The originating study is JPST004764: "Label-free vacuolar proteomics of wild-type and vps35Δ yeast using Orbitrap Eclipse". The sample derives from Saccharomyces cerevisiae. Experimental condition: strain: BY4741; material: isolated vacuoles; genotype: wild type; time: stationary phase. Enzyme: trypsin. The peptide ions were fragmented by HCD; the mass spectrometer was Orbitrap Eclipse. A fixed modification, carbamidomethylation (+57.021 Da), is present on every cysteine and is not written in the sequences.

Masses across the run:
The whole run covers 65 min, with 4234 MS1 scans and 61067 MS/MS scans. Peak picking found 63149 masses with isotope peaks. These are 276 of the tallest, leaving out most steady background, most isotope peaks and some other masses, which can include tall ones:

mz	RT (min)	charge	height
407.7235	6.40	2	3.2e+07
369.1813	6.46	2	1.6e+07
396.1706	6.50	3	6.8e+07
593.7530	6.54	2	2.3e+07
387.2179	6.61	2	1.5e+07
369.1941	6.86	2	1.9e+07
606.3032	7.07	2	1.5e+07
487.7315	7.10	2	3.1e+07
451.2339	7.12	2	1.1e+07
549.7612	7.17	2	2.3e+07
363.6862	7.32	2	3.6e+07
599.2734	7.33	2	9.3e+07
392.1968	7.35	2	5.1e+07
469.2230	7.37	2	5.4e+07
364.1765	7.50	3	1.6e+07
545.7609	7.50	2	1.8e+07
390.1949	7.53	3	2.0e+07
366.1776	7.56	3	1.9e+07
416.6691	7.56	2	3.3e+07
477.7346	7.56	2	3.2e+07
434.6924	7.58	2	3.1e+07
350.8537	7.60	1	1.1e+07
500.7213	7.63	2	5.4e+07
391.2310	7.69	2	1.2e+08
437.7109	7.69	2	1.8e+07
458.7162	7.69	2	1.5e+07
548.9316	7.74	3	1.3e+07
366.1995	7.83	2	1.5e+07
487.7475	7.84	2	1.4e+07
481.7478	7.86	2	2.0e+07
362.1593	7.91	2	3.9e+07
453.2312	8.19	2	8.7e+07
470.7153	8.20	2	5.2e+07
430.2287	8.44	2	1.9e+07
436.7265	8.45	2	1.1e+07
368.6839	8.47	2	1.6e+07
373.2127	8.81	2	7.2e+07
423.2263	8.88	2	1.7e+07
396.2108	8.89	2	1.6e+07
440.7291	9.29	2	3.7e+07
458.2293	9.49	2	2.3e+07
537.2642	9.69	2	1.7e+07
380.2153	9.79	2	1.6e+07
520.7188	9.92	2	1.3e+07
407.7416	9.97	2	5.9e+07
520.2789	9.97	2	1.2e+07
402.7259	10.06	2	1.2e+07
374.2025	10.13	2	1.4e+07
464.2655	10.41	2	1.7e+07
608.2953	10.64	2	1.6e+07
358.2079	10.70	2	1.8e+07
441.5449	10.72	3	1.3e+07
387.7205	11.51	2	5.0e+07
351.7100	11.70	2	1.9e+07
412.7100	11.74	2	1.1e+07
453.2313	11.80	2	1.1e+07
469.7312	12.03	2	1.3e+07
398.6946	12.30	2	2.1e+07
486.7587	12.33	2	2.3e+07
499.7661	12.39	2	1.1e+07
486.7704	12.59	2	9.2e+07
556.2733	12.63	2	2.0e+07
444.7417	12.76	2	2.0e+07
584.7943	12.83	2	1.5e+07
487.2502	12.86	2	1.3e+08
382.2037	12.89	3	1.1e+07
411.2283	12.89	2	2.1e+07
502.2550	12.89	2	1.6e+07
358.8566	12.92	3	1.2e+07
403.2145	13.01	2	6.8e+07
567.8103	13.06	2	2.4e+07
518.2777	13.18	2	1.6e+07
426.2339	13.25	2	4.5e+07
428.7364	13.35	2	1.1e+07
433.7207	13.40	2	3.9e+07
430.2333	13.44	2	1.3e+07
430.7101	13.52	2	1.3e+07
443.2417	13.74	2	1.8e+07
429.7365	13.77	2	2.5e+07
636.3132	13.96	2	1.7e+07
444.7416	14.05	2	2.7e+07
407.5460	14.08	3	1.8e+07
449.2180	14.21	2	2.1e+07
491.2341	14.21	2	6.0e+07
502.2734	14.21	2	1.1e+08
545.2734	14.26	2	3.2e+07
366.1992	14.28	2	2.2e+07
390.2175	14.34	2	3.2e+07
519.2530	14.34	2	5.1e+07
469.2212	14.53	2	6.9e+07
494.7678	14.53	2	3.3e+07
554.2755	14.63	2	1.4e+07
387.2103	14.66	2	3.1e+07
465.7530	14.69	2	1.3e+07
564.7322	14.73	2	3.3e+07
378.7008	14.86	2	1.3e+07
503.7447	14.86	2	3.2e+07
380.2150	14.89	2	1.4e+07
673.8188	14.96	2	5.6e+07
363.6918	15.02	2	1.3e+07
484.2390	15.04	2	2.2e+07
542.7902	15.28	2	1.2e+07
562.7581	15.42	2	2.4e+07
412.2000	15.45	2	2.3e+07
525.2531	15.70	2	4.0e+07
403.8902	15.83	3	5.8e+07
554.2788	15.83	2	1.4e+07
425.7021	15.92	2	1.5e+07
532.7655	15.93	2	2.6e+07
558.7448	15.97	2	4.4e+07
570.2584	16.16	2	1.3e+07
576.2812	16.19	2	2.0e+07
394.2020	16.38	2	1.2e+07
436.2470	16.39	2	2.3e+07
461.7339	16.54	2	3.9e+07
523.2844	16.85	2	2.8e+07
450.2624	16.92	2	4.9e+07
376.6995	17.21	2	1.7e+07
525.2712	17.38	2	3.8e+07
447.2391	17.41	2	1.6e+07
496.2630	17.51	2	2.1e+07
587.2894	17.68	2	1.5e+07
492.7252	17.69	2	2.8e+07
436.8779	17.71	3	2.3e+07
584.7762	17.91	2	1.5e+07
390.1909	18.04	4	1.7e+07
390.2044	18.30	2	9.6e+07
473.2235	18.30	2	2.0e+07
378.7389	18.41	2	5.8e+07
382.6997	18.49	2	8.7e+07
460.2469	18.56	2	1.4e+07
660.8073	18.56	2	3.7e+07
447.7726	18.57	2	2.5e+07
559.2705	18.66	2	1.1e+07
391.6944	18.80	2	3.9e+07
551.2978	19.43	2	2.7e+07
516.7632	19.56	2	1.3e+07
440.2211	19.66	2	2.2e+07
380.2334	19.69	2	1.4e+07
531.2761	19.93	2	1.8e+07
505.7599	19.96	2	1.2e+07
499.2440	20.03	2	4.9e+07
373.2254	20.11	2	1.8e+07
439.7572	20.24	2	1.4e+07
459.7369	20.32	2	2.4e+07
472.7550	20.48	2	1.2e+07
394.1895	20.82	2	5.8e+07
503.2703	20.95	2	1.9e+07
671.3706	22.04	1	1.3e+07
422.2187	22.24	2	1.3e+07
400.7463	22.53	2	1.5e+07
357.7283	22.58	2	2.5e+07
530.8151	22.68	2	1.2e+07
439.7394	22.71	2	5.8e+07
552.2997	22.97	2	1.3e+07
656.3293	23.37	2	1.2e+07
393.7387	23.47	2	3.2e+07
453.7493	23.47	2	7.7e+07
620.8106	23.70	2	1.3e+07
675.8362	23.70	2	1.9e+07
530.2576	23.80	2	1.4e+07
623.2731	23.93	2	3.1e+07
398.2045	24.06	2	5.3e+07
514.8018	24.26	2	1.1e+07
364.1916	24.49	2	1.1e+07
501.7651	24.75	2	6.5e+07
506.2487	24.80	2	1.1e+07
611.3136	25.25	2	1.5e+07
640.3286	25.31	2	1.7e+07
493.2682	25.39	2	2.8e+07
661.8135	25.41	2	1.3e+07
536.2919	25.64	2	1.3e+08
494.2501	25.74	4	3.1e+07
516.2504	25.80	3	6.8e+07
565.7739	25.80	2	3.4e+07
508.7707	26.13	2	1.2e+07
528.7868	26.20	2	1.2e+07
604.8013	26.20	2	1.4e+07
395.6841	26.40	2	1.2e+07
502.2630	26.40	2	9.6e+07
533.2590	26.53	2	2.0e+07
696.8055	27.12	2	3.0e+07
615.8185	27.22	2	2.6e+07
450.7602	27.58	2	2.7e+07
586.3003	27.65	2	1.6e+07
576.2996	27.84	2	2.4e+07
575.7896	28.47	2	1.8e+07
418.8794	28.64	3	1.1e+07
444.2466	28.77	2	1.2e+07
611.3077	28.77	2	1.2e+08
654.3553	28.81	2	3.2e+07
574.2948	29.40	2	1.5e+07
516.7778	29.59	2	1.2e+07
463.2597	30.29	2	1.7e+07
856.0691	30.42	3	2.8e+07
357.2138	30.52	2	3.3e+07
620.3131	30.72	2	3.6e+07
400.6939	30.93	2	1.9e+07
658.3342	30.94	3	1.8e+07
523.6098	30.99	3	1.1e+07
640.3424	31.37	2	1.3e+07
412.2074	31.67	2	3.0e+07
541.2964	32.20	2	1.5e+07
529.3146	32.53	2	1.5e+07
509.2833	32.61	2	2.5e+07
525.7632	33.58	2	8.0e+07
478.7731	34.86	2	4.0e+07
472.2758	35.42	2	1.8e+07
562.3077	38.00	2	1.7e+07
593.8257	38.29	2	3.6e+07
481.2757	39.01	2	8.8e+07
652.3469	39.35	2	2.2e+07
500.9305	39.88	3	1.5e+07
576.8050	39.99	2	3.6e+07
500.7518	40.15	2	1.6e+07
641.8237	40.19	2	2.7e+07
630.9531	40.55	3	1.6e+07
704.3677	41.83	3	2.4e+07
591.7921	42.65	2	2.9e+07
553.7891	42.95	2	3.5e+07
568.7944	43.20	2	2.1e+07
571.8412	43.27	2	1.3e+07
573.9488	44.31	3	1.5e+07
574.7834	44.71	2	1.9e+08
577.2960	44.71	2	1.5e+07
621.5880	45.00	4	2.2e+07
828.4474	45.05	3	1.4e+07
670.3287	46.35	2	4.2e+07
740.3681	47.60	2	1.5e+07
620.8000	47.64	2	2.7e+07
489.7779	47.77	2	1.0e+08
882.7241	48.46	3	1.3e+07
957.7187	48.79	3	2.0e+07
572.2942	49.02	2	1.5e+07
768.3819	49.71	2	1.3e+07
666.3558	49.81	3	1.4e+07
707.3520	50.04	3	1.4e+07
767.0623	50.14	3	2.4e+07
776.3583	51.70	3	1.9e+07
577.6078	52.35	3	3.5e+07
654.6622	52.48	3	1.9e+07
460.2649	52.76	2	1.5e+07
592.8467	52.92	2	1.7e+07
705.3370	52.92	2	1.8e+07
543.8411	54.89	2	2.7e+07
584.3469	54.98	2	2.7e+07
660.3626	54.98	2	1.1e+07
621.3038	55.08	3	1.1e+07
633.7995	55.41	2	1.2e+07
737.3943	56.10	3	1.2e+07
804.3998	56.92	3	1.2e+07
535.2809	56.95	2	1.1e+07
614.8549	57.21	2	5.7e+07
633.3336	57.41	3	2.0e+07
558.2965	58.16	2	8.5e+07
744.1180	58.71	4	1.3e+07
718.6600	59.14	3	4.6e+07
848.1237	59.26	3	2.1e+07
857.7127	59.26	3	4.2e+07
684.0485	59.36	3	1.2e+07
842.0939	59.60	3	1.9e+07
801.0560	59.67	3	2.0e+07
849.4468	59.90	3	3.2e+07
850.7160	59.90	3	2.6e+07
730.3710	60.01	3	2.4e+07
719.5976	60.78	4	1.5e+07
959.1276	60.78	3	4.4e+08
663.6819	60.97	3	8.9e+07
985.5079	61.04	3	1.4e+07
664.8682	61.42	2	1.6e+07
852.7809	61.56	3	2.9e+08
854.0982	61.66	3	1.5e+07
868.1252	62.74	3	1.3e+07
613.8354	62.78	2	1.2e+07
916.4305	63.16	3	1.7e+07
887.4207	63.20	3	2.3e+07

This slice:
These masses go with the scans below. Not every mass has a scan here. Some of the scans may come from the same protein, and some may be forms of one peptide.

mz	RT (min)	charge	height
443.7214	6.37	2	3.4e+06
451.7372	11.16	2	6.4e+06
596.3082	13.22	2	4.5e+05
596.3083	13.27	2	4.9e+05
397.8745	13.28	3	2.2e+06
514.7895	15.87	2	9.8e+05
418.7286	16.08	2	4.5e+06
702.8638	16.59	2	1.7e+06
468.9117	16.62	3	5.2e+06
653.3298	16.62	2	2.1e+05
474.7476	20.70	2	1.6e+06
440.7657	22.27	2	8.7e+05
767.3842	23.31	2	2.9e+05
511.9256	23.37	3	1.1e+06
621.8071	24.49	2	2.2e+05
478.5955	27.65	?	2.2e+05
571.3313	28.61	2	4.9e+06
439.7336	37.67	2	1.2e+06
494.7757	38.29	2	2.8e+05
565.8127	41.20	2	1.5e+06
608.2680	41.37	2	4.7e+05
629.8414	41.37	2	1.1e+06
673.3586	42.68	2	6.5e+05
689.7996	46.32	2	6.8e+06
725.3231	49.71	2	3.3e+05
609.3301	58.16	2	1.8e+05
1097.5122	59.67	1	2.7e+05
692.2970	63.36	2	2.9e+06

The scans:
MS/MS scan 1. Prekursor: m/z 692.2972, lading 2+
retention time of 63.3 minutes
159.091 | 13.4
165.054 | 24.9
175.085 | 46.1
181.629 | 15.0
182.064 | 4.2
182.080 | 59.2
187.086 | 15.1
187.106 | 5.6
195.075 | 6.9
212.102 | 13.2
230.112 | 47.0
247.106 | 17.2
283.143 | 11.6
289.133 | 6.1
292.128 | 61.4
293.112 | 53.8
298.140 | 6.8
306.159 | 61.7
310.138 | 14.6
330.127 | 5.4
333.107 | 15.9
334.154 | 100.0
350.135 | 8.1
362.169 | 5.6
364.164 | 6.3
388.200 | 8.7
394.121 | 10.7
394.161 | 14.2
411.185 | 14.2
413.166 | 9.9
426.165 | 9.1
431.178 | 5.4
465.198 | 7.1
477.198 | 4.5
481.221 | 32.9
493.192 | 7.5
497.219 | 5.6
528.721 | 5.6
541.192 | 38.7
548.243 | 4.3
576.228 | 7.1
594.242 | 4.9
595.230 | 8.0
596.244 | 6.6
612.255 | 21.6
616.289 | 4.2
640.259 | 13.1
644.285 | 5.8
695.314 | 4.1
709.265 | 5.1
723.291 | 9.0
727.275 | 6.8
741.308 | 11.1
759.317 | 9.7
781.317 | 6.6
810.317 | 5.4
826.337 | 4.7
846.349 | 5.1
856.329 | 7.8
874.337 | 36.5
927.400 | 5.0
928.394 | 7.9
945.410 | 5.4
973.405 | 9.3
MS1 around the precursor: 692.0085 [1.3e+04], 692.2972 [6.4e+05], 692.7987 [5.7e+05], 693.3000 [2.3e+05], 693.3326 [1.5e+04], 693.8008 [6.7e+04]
Possible sequences:
* FWFYDDVTQY (high)
From: ATP-dependent bile acid permease (YBT1, P32386)
Fragment assignments:
| m/z | ion |
|---|---|
| 159.091 | immonium W |
| 182.080 | y1 |
| 212.102 | int(TQ-18) |
| 230.112 | int(TQ) |
| 292.128 | y2-18 |
| 293.112 | y2-17 |
| 306.159 | a2 |
| 310.138 | y2 |
| 330.127 | int(DDV) |
| 334.154 | b2 |
| 394.121 | int(YDD) |
| 394.161 | y3-17 |
| 411.185 | y3 |
| 426.165 | int(FYD) |
| 431.178 | int(DDVT) |
| 481.221 | b3 |
| 493.192 | int(YDDV) |
| 497.219 | int(WFY) |
| 541.192 | int(FYDD) |
| 616.289 | a4 |
| 644.285 | b4 |
| 759.317 | b5 |
| 856.329 | b6-18 |
| 874.337 | b6 |
| 945.410 | a7 |
| 973.405 | b7 |

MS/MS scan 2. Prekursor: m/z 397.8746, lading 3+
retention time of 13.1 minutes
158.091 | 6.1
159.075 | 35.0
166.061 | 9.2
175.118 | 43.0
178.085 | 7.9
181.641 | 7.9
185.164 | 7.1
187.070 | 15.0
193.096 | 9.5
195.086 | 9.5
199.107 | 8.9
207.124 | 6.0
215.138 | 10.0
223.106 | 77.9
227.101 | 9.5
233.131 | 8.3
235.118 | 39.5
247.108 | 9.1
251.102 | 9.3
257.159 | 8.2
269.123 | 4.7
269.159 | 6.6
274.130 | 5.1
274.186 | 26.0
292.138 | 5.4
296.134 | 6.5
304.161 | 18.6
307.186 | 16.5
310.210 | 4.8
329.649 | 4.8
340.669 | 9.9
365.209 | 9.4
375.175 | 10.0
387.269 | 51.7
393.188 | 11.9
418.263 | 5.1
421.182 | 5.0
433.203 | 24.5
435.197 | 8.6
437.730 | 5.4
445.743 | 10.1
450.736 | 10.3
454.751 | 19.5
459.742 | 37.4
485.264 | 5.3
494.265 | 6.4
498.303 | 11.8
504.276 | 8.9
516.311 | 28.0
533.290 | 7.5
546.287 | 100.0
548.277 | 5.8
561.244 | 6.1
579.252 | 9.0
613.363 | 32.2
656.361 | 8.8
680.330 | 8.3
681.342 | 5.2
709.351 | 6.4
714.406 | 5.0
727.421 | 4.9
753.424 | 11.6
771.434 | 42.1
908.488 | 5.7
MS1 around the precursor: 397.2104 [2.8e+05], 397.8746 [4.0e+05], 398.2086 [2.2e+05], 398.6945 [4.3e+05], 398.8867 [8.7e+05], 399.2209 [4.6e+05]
Possible sequences:
* GEPHGTPEIVR (high)
From: ATP-dependent bile acid permease (YBT1, P32386)
Fragment assignments:
| m/z | ion |
|---|---|
| 158.091 | y1-17 |
| 159.075 | a2 |
| 175.118 | y1 |
| 187.070 | b2 |
| 195.086 | int(HG) |
| 199.107 | int(TP) |
| 207.124 | int(PH-28) |
| 227.101 | int(EP) |
| 235.118 | int(PH) |
| 257.159 | y2-17 |
| 274.186 | y2 |
| 292.138 | int(PHG) |
| 296.134 | int(HGT) |
| 307.186 | y5^2+ |
| 329.649 | b7-18^2+ |
| 387.269 | y3 |
| 393.188 | a4 |
| 421.182 | b4 |
| 445.743 | y8-18^2+ |
| 454.751 | y8^2+ |
| 494.265 | y9-18^2+ |
| 498.303 | y4-18 |
| 516.311 | y4 |
| 561.244 | b6-18 |
| 579.252 | b6 |
| 613.363 | y5 |
| 714.406 | y6 |
| 753.424 | y7-18 |
| 771.434 | y7 |
| 908.488 | y8 |

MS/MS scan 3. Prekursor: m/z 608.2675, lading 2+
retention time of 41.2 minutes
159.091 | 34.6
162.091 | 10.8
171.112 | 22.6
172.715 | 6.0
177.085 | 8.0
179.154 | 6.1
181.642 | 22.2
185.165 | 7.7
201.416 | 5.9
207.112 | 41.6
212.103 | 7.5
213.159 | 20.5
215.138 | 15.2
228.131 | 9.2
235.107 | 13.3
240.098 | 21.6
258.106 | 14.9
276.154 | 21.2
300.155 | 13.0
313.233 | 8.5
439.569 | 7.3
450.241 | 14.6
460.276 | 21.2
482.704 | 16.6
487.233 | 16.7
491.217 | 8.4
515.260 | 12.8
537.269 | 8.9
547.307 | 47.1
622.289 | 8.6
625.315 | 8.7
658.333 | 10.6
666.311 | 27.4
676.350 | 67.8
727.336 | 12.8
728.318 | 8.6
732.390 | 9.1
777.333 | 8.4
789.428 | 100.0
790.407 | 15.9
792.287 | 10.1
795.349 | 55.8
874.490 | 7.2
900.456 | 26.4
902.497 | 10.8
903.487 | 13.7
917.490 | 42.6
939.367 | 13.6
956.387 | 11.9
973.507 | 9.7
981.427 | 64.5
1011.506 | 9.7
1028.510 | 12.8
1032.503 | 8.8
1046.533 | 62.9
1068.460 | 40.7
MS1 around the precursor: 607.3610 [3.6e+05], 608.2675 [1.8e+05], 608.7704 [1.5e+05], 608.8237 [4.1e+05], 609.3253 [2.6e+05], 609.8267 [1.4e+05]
Possible sequences:
* FSWEENFEK (high)
From: ATP-dependent bile acid permease (YBT1, P32386)
Fragment assignments:
| m/z | ion |
|---|---|
| 159.091 | immonium W |
| 207.112 | a2 |
| 235.107 | b2 |
| 276.154 | y2 |
| 482.704 | y7-17^2+ |
| 491.217 | y7^2+ |
| 537.269 | y4 |
| 666.311 | y5 |
| 777.333 | y6-18 |
| 795.349 | y6 |
| 981.427 | y7 |
| 1068.460 | y8 |

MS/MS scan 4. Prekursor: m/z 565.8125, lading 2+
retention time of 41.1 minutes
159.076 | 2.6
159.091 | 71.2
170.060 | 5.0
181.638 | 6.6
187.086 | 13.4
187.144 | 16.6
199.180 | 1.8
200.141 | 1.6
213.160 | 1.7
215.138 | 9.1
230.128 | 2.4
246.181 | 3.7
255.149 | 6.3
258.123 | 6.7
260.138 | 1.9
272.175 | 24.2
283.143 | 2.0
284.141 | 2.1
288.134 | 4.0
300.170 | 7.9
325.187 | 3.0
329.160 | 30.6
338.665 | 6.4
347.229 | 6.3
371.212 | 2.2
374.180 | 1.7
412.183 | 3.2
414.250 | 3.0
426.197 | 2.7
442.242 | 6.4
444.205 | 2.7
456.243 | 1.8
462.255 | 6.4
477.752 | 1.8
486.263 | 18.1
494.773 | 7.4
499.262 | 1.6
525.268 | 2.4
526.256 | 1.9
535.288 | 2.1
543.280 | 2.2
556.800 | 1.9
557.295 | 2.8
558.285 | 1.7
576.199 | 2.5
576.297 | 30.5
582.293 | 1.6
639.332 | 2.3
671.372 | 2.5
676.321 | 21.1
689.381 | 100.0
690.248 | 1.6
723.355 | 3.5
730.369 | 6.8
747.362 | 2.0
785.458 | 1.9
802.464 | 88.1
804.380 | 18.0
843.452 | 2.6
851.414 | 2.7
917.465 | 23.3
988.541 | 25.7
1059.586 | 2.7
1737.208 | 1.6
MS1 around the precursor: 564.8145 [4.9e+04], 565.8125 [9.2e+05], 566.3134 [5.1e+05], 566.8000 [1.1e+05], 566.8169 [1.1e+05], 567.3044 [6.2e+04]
Possible sequences:
* AAWLLNDTVK (high)
From: ATP-dependent bile acid permease (YBT1, P32386)
Fragment assignments:
| m/z | ion |
|---|---|
| 159.091 | immonium W |
| 230.128 | int(AW-28) |
| 246.181 | y2 |
| 258.123 | int(AW) |
| 272.175 | int(WL-28) |
| 300.170 | int(WL) |
| 329.160 | b3 |
| 347.229 | y3 |
| 414.250 | a4 |
| 442.242 | b4 |
| 444.205 | int(LNDT) |
| 456.243 | int(LLND) |
| 462.255 | y4 |
| 486.263 | y8-17^2+ |
| 494.773 | y8^2+ |
| 556.800 | prec-18^2+ |
| 557.295 | prec-17^2+ |
| 558.285 | y5-18 |
| 576.297 | y5 |
| 671.372 | y6-18 |
| 689.381 | y6 |
| 802.464 | y7 |
| 988.541 | y8 |
| 1059.586 | y9 |

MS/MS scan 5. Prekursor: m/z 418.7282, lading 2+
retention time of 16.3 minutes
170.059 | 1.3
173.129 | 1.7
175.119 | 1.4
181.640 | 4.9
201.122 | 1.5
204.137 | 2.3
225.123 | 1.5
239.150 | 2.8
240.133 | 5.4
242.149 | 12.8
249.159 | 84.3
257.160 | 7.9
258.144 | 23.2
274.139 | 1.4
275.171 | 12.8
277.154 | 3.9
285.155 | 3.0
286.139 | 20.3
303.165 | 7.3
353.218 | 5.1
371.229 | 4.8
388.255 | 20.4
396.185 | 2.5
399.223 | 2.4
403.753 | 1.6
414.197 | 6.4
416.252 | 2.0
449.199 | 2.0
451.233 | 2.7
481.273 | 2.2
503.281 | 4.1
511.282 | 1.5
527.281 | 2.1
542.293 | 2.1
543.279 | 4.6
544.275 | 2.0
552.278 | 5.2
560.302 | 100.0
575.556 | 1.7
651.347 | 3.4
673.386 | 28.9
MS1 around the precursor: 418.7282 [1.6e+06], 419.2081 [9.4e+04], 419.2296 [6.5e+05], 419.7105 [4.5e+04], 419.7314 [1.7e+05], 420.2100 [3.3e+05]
Possible sequences:
* YIGDLQK (high)
From: ATP-dependent bile acid permease (YBT1, P32386)
Fragment assignments:
| m/z | ion |
|---|---|
| 242.149 | int(LQ) |
| 249.159 | a2 |
| 257.160 | y2-18 |
| 258.144 | y2-17 |
| 275.171 | y2 |
| 277.154 | b2 |
| 286.139 | int(IGD) |
| 371.229 | y3-17 |
| 388.255 | y3 |
| 399.223 | int(IGDL) |
| 414.197 | int(GDLQ) |
| 449.199 | b4 |
| 503.281 | y4 |
| 542.293 | y5-18 |
| 543.279 | y5-17 |
| 544.275 | b5-18 |
| 560.302 | y5 |
| 673.386 | y6 |

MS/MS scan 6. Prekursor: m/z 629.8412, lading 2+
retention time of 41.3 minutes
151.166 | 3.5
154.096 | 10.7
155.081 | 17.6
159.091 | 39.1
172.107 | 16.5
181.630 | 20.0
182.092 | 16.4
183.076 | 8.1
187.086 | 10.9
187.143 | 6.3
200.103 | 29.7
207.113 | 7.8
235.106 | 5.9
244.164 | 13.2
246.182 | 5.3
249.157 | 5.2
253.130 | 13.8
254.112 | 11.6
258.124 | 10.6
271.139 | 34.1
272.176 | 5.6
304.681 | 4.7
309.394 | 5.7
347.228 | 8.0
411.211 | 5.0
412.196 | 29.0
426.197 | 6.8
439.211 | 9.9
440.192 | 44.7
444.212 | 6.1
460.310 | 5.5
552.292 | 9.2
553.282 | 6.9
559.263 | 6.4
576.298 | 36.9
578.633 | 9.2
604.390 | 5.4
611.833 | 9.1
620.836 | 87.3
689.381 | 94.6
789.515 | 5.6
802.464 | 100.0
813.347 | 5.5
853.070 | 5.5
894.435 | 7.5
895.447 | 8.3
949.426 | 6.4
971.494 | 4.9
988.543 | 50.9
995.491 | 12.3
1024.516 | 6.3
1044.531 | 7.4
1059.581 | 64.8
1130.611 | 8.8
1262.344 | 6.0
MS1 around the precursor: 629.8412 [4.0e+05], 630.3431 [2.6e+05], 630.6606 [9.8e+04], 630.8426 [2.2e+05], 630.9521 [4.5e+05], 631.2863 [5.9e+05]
Relative to scan 4, this peptide measures about 128.06 Da heavier. Shared peaks include that scan's y2, y3, y5, y6, y7, y8 and y9.
Possible sequences:
* QAAWLLNDTVK (high)
From: ATP-dependent bile acid permease (YBT1, P32386)
Fragment assignments:
| m/z | ion |
|---|---|
| 159.091 | immonium W |
| 172.107 | a2 |
| 182.092 | b2-18 |
| 183.076 | b2-17 |
| 200.103 | b2 |
| 246.182 | y2 |
| 253.130 | b3-18 |
| 254.112 | b3-17 |
| 258.124 | int(AW) |
| 271.139 | b3 |
| 347.228 | y3 |
| 439.211 | b4-18 |
| 440.192 | b4-17 |
| 552.292 | b5-18 |
| 576.298 | y5 |
| 620.836 | prec-18^2+ |
| 689.381 | y6 |
| 802.464 | y7 |
| 988.543 | y8 |
| 995.491 | b9-18 |
| 1059.581 | y9 |
| 1130.611 | y10 |

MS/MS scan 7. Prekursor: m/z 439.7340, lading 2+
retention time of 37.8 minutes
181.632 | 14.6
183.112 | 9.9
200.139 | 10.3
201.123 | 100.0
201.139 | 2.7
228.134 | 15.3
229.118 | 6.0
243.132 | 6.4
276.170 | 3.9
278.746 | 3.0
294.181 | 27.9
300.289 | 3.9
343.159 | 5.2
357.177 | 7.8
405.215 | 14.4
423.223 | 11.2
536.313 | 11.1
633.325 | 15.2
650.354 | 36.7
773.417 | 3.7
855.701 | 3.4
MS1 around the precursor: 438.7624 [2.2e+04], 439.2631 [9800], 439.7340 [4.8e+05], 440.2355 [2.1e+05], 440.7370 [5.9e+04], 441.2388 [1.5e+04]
Possible sequences:
* DLNIEFK (high)
From: ATP-dependent bile acid permease (YBT1, P32386)
Fragment assignments:
| m/z | ion |
|---|---|
| 200.139 | int(LN-28) |
| 201.123 | a2 |
| 228.134 | int(LN) |
| 229.118 | b2 |
| 243.132 | int(IE) |
| 276.170 | y2-18 |
| 294.181 | y2 |
| 343.159 | b3 |
| 357.177 | int(NIE) |
| 405.215 | y3-18 |
| 423.223 | y3 |
| 536.313 | y4 |
| 633.325 | y5-17 |
| 650.354 | y5 |

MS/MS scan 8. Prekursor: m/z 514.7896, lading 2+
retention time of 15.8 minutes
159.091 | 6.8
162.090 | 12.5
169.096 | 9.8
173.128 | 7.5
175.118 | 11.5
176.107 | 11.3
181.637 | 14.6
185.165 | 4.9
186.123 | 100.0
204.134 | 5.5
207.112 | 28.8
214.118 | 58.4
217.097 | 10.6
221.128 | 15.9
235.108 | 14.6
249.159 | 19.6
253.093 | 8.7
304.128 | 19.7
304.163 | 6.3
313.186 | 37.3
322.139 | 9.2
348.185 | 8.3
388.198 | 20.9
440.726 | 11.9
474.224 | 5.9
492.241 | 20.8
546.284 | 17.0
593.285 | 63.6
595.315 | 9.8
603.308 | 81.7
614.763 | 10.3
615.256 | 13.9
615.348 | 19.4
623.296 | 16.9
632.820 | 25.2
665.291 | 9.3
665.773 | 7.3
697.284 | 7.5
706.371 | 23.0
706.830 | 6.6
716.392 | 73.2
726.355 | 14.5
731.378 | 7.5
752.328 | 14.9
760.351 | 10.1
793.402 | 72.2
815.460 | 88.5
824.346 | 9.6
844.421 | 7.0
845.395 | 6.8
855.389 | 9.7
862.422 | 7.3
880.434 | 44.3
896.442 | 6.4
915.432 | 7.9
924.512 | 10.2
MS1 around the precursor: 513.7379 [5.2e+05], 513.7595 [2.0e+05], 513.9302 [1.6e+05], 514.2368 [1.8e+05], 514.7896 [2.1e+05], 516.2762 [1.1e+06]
Possible sequences:
* NVVIGPTGSGK (high)
From: ATP-dependent bile acid permease (YBT1, P32386)
Fragment assignments:
| m/z | ion |
|---|---|
| 186.123 | a2 |
| 204.134 | y2 |
| 214.118 | b2 |
| 313.186 | b3 |
| 348.185 | y4 |
| 546.284 | y6 |
| 603.308 | y7 |
| 716.392 | y8 |
| 815.460 | y9 |

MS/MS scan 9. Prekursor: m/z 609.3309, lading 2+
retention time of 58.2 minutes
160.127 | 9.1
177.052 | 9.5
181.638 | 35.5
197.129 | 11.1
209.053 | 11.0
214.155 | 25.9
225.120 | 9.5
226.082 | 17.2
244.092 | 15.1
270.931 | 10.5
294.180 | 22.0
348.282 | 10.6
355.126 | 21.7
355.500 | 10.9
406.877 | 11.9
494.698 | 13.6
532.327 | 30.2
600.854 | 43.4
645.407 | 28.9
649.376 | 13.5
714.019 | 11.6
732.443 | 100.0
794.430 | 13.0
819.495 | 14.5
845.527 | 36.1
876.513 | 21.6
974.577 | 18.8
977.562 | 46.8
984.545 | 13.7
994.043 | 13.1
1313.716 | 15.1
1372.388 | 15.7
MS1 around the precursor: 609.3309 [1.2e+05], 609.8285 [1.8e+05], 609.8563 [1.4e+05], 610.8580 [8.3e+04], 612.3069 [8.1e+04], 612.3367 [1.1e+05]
Possible sequences:
* ENELSLLLMR (high)
From: ATP-dependent bile acid permease (YBT1, P32386)
Fragment assignments:
| m/z | ion |
|---|---|
| 226.082 | b2-18 |
| 244.092 | b2 |
| 355.126 | b3-18 |
| 532.327 | y4 |
| 645.407 | y5 |
| 732.443 | y6 |
| 845.527 | y7 |
| 974.577 | y8 |

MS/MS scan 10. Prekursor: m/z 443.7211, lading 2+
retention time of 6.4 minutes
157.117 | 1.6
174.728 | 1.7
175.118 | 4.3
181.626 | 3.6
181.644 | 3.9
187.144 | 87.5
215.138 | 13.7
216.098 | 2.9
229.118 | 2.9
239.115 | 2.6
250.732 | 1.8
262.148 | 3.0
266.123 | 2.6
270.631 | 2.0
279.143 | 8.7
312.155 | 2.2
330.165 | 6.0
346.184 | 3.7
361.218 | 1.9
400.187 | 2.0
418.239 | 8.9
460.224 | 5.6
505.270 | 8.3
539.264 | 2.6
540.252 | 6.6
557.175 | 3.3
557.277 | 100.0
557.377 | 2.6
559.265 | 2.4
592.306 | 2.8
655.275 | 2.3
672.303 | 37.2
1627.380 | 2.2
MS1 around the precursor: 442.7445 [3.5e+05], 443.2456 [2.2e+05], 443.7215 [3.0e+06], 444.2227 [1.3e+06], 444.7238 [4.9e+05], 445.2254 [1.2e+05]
Possible sequences:
* TIDPNGNR (high)
From: ATP-dependent bile acid permease (YBT1, P32386)
Fragment assignments:
| m/z | ion |
|---|---|
| 175.118 | y1 |
| 187.144 | a2 |
| 215.138 | b2 |
| 229.118 | int(ID) |
| 270.631 | y5-17^2+ |
| 279.143 | y5^2+ |
| 312.155 | b3-18 |
| 330.165 | b3 |
| 346.184 | y3 |
| 460.224 | y4 |
| 540.252 | y5-17 |
| 557.277 | y5 |
| 655.275 | y6-17 |
| 672.303 | y6 |

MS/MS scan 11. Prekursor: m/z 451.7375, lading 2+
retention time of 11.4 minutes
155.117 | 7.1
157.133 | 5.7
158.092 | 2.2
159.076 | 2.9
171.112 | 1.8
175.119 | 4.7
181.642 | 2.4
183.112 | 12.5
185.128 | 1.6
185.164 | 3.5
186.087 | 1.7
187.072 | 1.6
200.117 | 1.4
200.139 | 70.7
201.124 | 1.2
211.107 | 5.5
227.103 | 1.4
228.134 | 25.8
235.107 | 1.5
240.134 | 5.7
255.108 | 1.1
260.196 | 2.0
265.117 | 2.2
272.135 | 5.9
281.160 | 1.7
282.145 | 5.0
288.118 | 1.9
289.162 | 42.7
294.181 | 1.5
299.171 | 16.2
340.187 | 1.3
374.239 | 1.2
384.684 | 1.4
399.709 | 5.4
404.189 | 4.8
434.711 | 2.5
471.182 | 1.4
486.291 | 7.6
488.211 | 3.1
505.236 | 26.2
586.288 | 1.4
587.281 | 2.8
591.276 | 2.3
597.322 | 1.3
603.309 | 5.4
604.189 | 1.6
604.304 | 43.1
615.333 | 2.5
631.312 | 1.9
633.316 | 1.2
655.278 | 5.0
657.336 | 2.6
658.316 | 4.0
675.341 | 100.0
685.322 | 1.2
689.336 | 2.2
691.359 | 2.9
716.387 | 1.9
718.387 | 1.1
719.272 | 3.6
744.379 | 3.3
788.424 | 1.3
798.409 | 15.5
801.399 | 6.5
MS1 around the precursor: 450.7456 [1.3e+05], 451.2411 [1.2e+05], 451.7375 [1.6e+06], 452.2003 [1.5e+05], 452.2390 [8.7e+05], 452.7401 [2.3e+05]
Possible sequences:
* NLAVTDNR (high)
From: ATP-dependent bile acid permease (YBT1, P32386)
Fragment assignments:
| m/z | ion |
|---|---|
| 157.133 | int(LA-28) |
| 158.092 | y1-17 |
| 171.112 | int(AV) |
| 175.119 | y1 |
| 183.112 | int(VT-18) |
| 185.128 | int(LA) |
| 200.139 | a2 |
| 201.124 | int(VT) |
| 211.107 | b2-17 |
| 228.134 | b2 |
| 272.135 | y2-17 |
| 281.160 | b3-18 |
| 282.145 | b3-17 |
| 289.162 | y2 |
| 299.171 | b3 |
| 404.189 | y3 |
| 488.211 | y4-17 |
| 505.236 | y4 |
| 586.288 | y5-18 |
| 587.281 | y5-17 |
| 604.304 | y5 |
| 657.336 | y6-18 |
| 658.316 | y6-17 |
| 675.341 | y6 |
| 788.424 | y7 |

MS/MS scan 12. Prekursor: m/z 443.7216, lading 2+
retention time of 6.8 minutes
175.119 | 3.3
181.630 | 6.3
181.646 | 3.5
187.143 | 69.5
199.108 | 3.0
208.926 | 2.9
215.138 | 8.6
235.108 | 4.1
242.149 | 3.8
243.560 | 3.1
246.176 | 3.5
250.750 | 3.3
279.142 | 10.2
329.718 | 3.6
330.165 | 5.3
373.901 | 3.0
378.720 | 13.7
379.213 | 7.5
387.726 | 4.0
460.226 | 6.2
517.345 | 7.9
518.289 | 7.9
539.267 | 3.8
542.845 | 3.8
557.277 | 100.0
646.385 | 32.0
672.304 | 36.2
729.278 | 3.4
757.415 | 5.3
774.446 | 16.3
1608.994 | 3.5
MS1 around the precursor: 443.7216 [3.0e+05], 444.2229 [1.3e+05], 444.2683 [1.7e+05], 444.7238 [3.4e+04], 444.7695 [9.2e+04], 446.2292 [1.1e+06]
Same precursor as scan 10 and at about the same time. Shared peaks include that scan's b2, b3, y1, y4, y5, y5^2+ and y6.
Possible sequences:
* TIDPNGNR (fairly high)
From: ATP-dependent bile acid permease (YBT1, P32386)
Fragment assignments:
| m/z | ion |
|---|---|
| 175.119 | y1 |
| 187.143 | a2 |
| 215.138 | b2 |
| 279.142 | y5^2+ |
| 330.165 | b3 |
| 460.226 | y4 |
| 557.277 | y5 |
| 672.304 | y6 |

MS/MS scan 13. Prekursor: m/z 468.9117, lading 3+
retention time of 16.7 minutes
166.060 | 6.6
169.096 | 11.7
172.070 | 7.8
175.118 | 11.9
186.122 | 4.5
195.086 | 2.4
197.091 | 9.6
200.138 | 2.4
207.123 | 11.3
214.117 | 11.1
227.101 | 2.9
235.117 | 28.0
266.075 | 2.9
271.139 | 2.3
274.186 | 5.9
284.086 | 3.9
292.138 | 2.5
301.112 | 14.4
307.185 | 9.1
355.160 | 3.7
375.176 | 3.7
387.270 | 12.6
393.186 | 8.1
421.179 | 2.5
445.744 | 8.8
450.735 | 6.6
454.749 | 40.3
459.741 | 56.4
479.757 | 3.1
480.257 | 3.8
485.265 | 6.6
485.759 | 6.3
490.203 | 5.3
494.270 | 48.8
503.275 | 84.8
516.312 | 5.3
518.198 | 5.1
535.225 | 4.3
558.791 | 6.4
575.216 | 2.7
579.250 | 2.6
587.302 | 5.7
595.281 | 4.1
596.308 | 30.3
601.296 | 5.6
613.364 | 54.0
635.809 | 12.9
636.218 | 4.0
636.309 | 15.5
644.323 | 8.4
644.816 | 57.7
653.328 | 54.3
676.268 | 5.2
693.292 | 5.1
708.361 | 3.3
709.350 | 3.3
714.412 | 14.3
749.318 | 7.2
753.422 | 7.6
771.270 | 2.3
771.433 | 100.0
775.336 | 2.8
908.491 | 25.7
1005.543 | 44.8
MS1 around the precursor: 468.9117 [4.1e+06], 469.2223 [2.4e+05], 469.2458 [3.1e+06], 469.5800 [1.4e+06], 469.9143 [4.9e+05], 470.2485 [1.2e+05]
Against scan 2, this peptide measures about 213.11 Da heavier. The peaks in common include that scan's y3, y4, y5, y5^2+, y6, y7, y8 and y8^2+.
Possible sequences:
* VNGEPHGTPEIVR (high)
From: ATP-dependent bile acid permease (YBT1, P32386)
Fragment assignments:
| m/z | ion |
|---|---|
| 172.070 | int(NG) |
| 175.118 | y1 |
| 186.122 | a2 |
| 195.086 | int(HG) |
| 197.091 | b2-17 |
| 207.123 | int(PH-28) |
| 214.117 | b2 |
| 227.101 | int(EP) |
| 235.117 | int(PH) |
| 271.139 | b3 |
| 274.186 | y2 |
| 292.138 | int(PHG) |
| 301.112 | int(NGE) |
| 307.185 | y5^2+ |
| 387.270 | y3 |
| 393.186 | int(PHGT) |
| 421.179 | int(GEPH) |
| 445.744 | y8-18^2+ |
| 454.749 | y8^2+ |
| 494.270 | y9-18^2+ |
| 503.275 | y9^2+ |
| 516.312 | y4 |
| 558.791 | y10-18^2+ |
| 587.302 | y11-18^2+ |
| 596.308 | y11^2+ |
| 613.364 | y5 |
| 644.323 | y12-18^2+ |
| 644.816 | y12-17^2+ |
| 653.328 | y12^2+ |
| 714.412 | y6 |
| 753.422 | y7-18 |
| 771.433 | y7 |
| 775.336 | b8-17 |
| 908.491 | y8 |
| 1005.543 | y9 |

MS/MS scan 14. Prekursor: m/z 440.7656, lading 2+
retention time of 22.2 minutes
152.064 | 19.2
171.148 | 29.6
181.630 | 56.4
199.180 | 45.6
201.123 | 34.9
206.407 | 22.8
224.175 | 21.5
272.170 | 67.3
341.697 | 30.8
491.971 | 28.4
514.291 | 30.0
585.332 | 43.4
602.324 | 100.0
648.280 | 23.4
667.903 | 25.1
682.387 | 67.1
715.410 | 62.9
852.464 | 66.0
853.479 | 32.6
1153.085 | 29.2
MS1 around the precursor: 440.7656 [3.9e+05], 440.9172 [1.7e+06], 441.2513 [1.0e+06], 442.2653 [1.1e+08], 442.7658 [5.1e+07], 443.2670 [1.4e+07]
Possible sequences:
* VVPALEPR (high)
From: ATP-dependent bile acid permease (YBT1, P32386)
Fragment assignments:
| m/z | ion |
|---|---|
| 171.148 | a2 |
| 272.170 | y2 |
| 341.697 | y6^2+ |
| 514.291 | y4 |
| 585.332 | y5 |
| 682.387 | y6 |

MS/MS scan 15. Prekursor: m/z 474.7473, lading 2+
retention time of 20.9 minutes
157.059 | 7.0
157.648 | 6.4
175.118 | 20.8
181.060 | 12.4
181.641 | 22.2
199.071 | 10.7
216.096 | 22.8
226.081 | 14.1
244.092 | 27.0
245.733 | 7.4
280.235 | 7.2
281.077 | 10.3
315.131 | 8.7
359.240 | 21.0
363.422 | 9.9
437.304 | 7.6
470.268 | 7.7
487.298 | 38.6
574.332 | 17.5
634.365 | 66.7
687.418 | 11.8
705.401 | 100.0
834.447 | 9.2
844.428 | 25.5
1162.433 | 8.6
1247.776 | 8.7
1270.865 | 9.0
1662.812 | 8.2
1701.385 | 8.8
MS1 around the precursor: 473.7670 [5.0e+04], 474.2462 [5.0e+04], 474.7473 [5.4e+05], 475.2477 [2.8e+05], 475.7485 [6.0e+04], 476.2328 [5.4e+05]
Possible sequences:
* NEAFQAIR (high)
From: ATP-dependent bile acid permease (YBT1, P32386)
Fragment assignments:
| m/z | ion |
|---|---|
| 175.118 | y1 |
| 216.096 | a2 |
| 226.081 | b2-18 |
| 244.092 | b2 |
| 315.131 | b3 |
| 359.240 | y3 |
| 470.268 | y4-17 |
| 487.298 | y4 |
| 634.365 | y5 |
| 705.401 | y6 |
| 834.447 | y7 |

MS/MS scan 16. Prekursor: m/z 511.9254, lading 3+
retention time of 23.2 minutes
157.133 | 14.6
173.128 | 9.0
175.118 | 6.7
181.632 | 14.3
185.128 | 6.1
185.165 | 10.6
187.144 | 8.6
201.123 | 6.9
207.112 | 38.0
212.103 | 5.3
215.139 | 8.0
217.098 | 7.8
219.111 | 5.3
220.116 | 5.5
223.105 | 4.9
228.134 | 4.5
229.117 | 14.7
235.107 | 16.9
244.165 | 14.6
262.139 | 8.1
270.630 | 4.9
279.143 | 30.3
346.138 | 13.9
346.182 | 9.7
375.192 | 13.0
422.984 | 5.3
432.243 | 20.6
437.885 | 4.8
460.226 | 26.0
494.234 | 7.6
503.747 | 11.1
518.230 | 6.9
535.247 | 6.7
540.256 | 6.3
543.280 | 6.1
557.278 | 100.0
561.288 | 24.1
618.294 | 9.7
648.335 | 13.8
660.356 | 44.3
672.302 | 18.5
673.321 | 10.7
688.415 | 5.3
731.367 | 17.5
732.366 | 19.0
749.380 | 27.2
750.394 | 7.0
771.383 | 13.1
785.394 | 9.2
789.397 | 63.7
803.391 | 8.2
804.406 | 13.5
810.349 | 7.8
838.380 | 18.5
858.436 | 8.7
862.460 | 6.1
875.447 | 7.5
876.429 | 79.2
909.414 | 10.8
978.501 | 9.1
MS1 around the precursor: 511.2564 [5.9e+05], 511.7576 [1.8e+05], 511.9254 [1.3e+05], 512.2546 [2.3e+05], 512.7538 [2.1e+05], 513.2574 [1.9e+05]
Against scan 12, this peptide measures about 647.33 Da heavier. Recurring here: scan 12's y1, y4, y5, y5^2+ and y6. Shifted by that mass: that scan's b2 to 862.460 (b7 here).
Possible sequences:
* KYDQLTIDPNGNR (high)
From: ATP-dependent bile acid permease (YBT1, P32386)
Fragment assignments:
| m/z | ion |
|---|---|
| 175.118 | y1 |
| 270.630 | y5-17^2+ |
| 279.143 | y5^2+ |
| 346.182 | y3 |
| 375.192 | b6^2+ |
| 460.226 | y4 |
| 518.230 | b4-17 |
| 535.247 | b4 |
| 540.256 | y5-17 |
| 557.278 | y5 |
| 648.335 | b5 |
| 672.302 | y6 |
| 731.367 | b6-18 |
| 732.366 | b6-17 |
| 749.380 | b6 |
| 785.394 | y7 |
| 862.460 | b7 |

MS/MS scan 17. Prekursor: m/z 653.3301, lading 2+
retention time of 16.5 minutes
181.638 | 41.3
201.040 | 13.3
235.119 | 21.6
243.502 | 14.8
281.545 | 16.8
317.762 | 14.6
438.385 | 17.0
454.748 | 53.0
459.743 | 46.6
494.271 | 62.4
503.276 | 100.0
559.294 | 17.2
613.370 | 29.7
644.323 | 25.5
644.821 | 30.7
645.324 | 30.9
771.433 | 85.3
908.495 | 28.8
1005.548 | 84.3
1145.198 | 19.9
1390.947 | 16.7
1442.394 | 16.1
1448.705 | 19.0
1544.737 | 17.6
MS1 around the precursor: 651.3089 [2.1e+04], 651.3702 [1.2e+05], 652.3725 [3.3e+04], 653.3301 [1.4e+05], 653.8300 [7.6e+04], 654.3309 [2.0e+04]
Against scan 13, the neutral mass is about 99.07 Da lighter. The two peak together, so the shorter may have broken off the longer in the ion source. The peaks in common include scan 13's y5, y7, y8, y8^2+, y9 and y9^2+.
Possible sequences:
* NGEPHGTPEIVR (fairly high)
From: ATP-dependent bile acid permease (YBT1, P32386)
Fragment assignments:
| m/z | ion |
|---|---|
| 235.119 | int(PH) |
| 454.748 | y8^2+ |
| 494.271 | y9-18^2+ |
| 503.276 | y9^2+ |
| 613.370 | y5 |
| 644.323 | prec-18^2+ |
| 644.821 | prec-17^2+ |
| 645.324 | prec-17^2+ isotope |
| 771.433 | y7 |
| 908.495 | y8 |
| 1005.548 | y9 |

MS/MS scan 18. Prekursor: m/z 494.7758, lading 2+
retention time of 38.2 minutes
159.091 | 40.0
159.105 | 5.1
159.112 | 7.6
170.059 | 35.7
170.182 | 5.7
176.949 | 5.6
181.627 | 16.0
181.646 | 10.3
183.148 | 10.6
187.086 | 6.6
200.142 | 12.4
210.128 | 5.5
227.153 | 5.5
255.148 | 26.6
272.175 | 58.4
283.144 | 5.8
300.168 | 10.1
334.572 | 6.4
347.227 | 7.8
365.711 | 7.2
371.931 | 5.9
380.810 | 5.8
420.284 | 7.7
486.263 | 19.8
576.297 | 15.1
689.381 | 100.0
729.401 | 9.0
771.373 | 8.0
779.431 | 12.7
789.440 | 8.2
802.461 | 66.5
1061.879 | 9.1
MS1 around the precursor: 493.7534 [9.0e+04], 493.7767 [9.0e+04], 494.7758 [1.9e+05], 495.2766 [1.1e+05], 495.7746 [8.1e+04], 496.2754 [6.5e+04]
Relative to scan 4, this peptide measures about 142.07 Da lighter. Recurring here: that scan's y3, y5, y6 and y7. Shifted by that mass: that scan's b4 to 300.168 (b2 here).
Possible sequences:
* WLLNDTVK (high)
From: ATP-dependent bile acid permease (YBT1, P32386) (or a close relative)
Fragment assignments:
| m/z | ion |
|---|---|
| 159.091 | immonium W |
| 272.175 | a2 |
| 300.168 | b2 |
| 347.227 | y3 |
| 486.263 | prec-17^2+ |
| 576.297 | y5 |
| 689.381 | y6 |
| 802.461 | y7 |

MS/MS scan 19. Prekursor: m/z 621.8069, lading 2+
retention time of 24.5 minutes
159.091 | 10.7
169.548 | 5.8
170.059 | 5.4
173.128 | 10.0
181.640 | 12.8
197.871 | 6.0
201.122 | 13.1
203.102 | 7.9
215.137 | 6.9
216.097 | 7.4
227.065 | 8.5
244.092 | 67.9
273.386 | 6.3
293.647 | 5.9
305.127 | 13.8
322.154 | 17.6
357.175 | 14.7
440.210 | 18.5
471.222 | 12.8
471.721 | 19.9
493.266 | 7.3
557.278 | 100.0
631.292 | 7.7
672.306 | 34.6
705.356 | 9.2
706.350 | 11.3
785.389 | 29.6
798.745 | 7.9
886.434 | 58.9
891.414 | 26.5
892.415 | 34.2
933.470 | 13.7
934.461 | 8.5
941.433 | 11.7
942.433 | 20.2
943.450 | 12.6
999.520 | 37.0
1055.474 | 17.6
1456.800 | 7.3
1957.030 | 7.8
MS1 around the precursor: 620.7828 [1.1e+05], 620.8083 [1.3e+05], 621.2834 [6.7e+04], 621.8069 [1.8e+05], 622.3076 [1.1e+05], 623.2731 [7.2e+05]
Compared with scan 16, the neutral mass is about 291.16 Da lighter. The peaks in common include that scan's y5, y6 and y7. Shifted by that mass: scan 16's b4 to 244.092 (b2 here), b5 to 357.175 (b3 here).
Possible sequences:
* DQLTIDPNGNR (high)
From: ATP-dependent bile acid permease (YBT1, P32386)
Fragment assignments:
| m/z | ion |
|---|---|
| 215.137 | int(LT) |
| 216.097 | a2 |
| 227.065 | b2-17 |
| 244.092 | b2 |
| 357.175 | b3 |
| 440.210 | b4-18 |
| 557.278 | y5 |
| 672.306 | y6 |
| 785.389 | y7 |
| 886.434 | y8 |
| 999.520 | y9 |

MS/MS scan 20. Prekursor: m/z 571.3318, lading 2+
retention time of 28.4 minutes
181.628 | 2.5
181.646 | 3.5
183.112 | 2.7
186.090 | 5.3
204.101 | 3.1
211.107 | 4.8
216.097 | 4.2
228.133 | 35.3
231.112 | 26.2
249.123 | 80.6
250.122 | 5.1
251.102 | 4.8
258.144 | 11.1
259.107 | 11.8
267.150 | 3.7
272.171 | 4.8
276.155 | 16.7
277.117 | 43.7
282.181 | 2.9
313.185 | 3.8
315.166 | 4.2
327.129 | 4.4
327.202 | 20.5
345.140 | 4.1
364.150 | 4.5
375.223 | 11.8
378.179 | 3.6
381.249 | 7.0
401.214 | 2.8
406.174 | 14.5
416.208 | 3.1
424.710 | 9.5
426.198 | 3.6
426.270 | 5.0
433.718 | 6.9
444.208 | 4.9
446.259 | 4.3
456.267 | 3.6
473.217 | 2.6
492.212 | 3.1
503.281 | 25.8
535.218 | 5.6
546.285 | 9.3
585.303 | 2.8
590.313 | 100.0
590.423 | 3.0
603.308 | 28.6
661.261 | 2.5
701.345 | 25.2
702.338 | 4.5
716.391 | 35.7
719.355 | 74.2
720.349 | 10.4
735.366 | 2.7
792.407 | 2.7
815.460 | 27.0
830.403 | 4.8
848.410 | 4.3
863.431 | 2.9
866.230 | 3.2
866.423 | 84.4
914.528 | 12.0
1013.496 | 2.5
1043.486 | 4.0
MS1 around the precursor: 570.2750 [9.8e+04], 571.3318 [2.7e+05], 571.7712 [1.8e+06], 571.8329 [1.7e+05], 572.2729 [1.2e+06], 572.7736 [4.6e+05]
Relative to scan 8, the neutral mass is about 113.08 Da heavier. Recurring here: that scan's y6, y7, y8 and y9. Moved by the same mass: that scan's b2 to 327.202 (b3 here), b3 to 426.270 (b4 here).
Possible sequences:
* LNVVIGPTGSGK (fairly high)
From: ATP-dependent bile acid permease (YBT1, P32386)
Fragment assignments:
| m/z | ion |
|---|---|
| 211.107 | b2-17 |
| 228.133 | b2 |
| 313.185 | int(NVV) |
| 327.202 | b3 |
| 426.270 | b4 |
| 546.285 | y6 |
| 585.303 | y7-18 |
| 603.308 | y7 |
| 716.391 | y8 |
| 815.460 | y9 |
| 914.528 | y10 |

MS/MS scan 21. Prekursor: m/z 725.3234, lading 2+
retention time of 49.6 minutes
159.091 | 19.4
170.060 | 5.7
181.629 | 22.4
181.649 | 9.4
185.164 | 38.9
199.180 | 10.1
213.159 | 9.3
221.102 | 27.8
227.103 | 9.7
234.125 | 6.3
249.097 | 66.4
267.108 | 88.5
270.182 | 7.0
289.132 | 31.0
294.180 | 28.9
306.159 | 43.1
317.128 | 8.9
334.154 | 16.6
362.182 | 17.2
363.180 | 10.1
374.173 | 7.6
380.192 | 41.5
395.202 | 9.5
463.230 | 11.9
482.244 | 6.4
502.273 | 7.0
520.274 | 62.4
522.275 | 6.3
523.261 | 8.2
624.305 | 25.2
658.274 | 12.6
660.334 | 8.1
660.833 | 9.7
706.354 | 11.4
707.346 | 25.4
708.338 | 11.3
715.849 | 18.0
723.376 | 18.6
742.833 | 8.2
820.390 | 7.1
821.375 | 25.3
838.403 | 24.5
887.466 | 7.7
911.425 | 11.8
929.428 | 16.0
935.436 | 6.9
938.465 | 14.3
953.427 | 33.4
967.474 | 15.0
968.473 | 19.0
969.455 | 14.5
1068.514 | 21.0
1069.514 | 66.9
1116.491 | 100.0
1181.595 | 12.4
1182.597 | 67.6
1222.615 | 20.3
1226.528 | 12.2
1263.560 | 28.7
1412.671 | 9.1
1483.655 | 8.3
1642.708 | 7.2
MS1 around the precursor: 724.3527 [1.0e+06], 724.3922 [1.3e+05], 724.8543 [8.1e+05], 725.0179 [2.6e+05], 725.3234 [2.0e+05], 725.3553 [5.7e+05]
Possible sequences:
* WFYDDVTQYGR (high)
From: ATP-dependent bile acid permease (YBT1, P32386)
Fragment assignments:
| m/z | ion |
|---|---|
| 159.091 | immonium W |
| 306.159 | a2 |
| 334.154 | b2 |
| 395.202 | y3 |
| 523.261 | y4 |
| 624.305 | y5 |
| 706.354 | y6-17 |
| 723.376 | y6 |
| 820.390 | y7-18 |
| 821.375 | y7-17 |
| 838.403 | y7 |
| 953.427 | y8 |
| 1116.491 | y9 |
| 1263.560 | y10 |

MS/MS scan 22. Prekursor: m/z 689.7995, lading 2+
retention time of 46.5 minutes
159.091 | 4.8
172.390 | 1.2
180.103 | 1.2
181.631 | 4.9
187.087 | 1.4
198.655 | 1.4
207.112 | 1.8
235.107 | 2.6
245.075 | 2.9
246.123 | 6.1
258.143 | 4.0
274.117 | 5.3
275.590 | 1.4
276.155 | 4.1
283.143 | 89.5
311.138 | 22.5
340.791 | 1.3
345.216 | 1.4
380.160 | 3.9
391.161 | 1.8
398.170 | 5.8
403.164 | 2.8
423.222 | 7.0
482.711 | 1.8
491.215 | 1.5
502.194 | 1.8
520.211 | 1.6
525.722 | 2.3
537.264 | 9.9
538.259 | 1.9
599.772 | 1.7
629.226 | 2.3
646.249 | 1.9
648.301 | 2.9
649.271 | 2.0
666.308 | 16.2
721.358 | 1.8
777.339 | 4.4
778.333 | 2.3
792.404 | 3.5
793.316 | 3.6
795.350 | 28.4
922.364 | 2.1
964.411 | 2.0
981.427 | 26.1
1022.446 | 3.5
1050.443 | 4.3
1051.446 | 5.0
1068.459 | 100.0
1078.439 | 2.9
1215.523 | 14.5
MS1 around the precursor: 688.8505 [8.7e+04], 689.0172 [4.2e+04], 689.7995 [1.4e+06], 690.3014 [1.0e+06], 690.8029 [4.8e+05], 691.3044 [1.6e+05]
Against scan 3, this peptide measures about 163.06 Da heavier. The peaks in common include scan 3's y2, y4, y5, y6, y7, y7^2+ and y8. Moved by the same mass: scan 3's b2 to 398.170 (b3 here).
Possible sequences:
* YFSWEENFEK (high)
From: ATP-dependent bile acid permease (YBT1, P32386)
Fragment assignments:
| m/z | ion |
|---|---|
| 159.091 | immonium W |
| 207.112 | int(FS-28) |
| 235.107 | int(FS) |
| 246.123 | int(SW-28) |
| 258.143 | y2-18 |
| 274.117 | int(SW) |
| 276.155 | y2 |
| 283.143 | a2 |
| 311.138 | b2 |
| 380.160 | b3-18 |
| 391.161 | int(ENF) |
| 398.170 | b3 |
| 423.222 | y3 |
| 491.215 | y7^2+ |
| 537.264 | y4 |
| 648.301 | y5-18 |
| 666.308 | y5 |
| 777.339 | y6-18 |
| 795.350 | y6 |
| 981.427 | y7 |
| 1050.443 | y8-18 |
| 1051.446 | y8-18 isotope |
| 1068.459 | y8 |
| 1215.523 | y9 |

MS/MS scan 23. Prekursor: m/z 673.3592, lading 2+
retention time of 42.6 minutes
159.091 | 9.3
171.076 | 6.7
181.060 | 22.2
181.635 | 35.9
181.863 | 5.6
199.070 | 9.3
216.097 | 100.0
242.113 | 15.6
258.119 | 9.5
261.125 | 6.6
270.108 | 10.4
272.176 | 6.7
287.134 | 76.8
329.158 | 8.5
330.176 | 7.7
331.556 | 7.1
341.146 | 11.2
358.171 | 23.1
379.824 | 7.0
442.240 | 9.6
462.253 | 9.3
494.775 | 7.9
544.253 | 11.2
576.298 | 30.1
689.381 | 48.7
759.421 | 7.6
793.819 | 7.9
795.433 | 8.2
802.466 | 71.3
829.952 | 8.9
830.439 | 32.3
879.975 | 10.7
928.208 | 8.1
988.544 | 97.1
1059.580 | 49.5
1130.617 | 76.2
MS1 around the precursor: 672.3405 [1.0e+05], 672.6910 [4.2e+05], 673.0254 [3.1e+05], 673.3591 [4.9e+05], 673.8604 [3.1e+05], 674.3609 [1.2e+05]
Against scan 6, this peptide measures about 87.04 Da heavier. Recurring here: that scan's y5, y6, y7, y8, y9 and y10. Shifted by that mass: that scan's b2 to 287.134 (b3 here), b3 to 358.171 (b4 here).
Possible sequences:
* SQAAWLLNDTVK (high)
From: ATP-dependent bile acid permease (YBT1, P32386)
Fragment assignments:
| m/z | ion |
|---|---|
| 159.091 | immonium W |
| 199.070 | b2-17 |
| 216.097 | b2 |
| 270.108 | b3-17 |
| 287.134 | b3 |
| 329.158 | int(AAW) |
| 330.176 | a4 |
| 341.146 | b4-17 |
| 358.171 | b4 |
| 462.253 | y4 |
| 494.775 | y8^2+ |
| 544.253 | b5 |
| 576.298 | y5 |
| 689.381 | y6 |
| 802.466 | y7 |
| 988.544 | y8 |
| 1059.580 | y9 |
| 1130.617 | y10 |

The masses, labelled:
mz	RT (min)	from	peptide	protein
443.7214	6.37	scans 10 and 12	TIDPNGNR	YBT1
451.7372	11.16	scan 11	NLAVTDNR	YBT1
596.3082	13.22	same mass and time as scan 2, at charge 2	GEPHGTPEIVR	YBT1
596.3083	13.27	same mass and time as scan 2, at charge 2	GEPHGTPEIVR	YBT1
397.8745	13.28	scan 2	GEPHGTPEIVR	YBT1
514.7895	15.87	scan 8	NVVIGPTGSGK	YBT1
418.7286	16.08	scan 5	YIGDLQK	YBT1
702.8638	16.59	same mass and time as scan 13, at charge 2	VNGEPHGTPEIVR	YBT1
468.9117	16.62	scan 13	VNGEPHGTPEIVR	YBT1
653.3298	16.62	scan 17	NGEPHGTPEIVR	YBT1
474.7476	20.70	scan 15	NEAFQAIR	YBT1
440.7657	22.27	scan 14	VVPALEPR	YBT1
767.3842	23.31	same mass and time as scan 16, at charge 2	KYDQLTIDPNGNR	YBT1
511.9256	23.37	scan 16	KYDQLTIDPNGNR	YBT1
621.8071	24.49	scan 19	DQLTIDPNGNR	YBT1
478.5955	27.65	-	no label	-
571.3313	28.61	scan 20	LNVVIGPTGSGK	YBT1
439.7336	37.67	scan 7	DLNIEFK	YBT1
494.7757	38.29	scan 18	WLLNDTVK	YBT1 (or a close relative)
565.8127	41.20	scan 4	AAWLLNDTVK	YBT1
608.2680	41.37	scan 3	FSWEENFEK	YBT1
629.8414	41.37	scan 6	QAAWLLNDTVK	YBT1
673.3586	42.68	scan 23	SQAAWLLNDTVK	YBT1
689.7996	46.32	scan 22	YFSWEENFEK	YBT1
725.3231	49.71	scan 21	WFYDDVTQYGR	YBT1
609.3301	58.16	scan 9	ENELSLLLMR	YBT1
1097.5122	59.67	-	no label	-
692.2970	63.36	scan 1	FWFYDDVTQY	YBT1

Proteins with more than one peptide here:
- Scans 1, 2, 3, 4, 5, 6, 7, 8, 9, 10, 11, 12, 13, 14, 15, 16, 17, 18, 19, 20, 21, 22 and 23: 22 peptides of ATP-dependent bile acid permease (YBT1, P32386). These scans cover residues 14-25, 118-130, 541-547, 549-556, 561-568, 572-581, 588-597, 681-693, 714-720, 724-735, 754-761 and 779-790 of its 1661 residues. 1 of the peptides could also come from a close relative.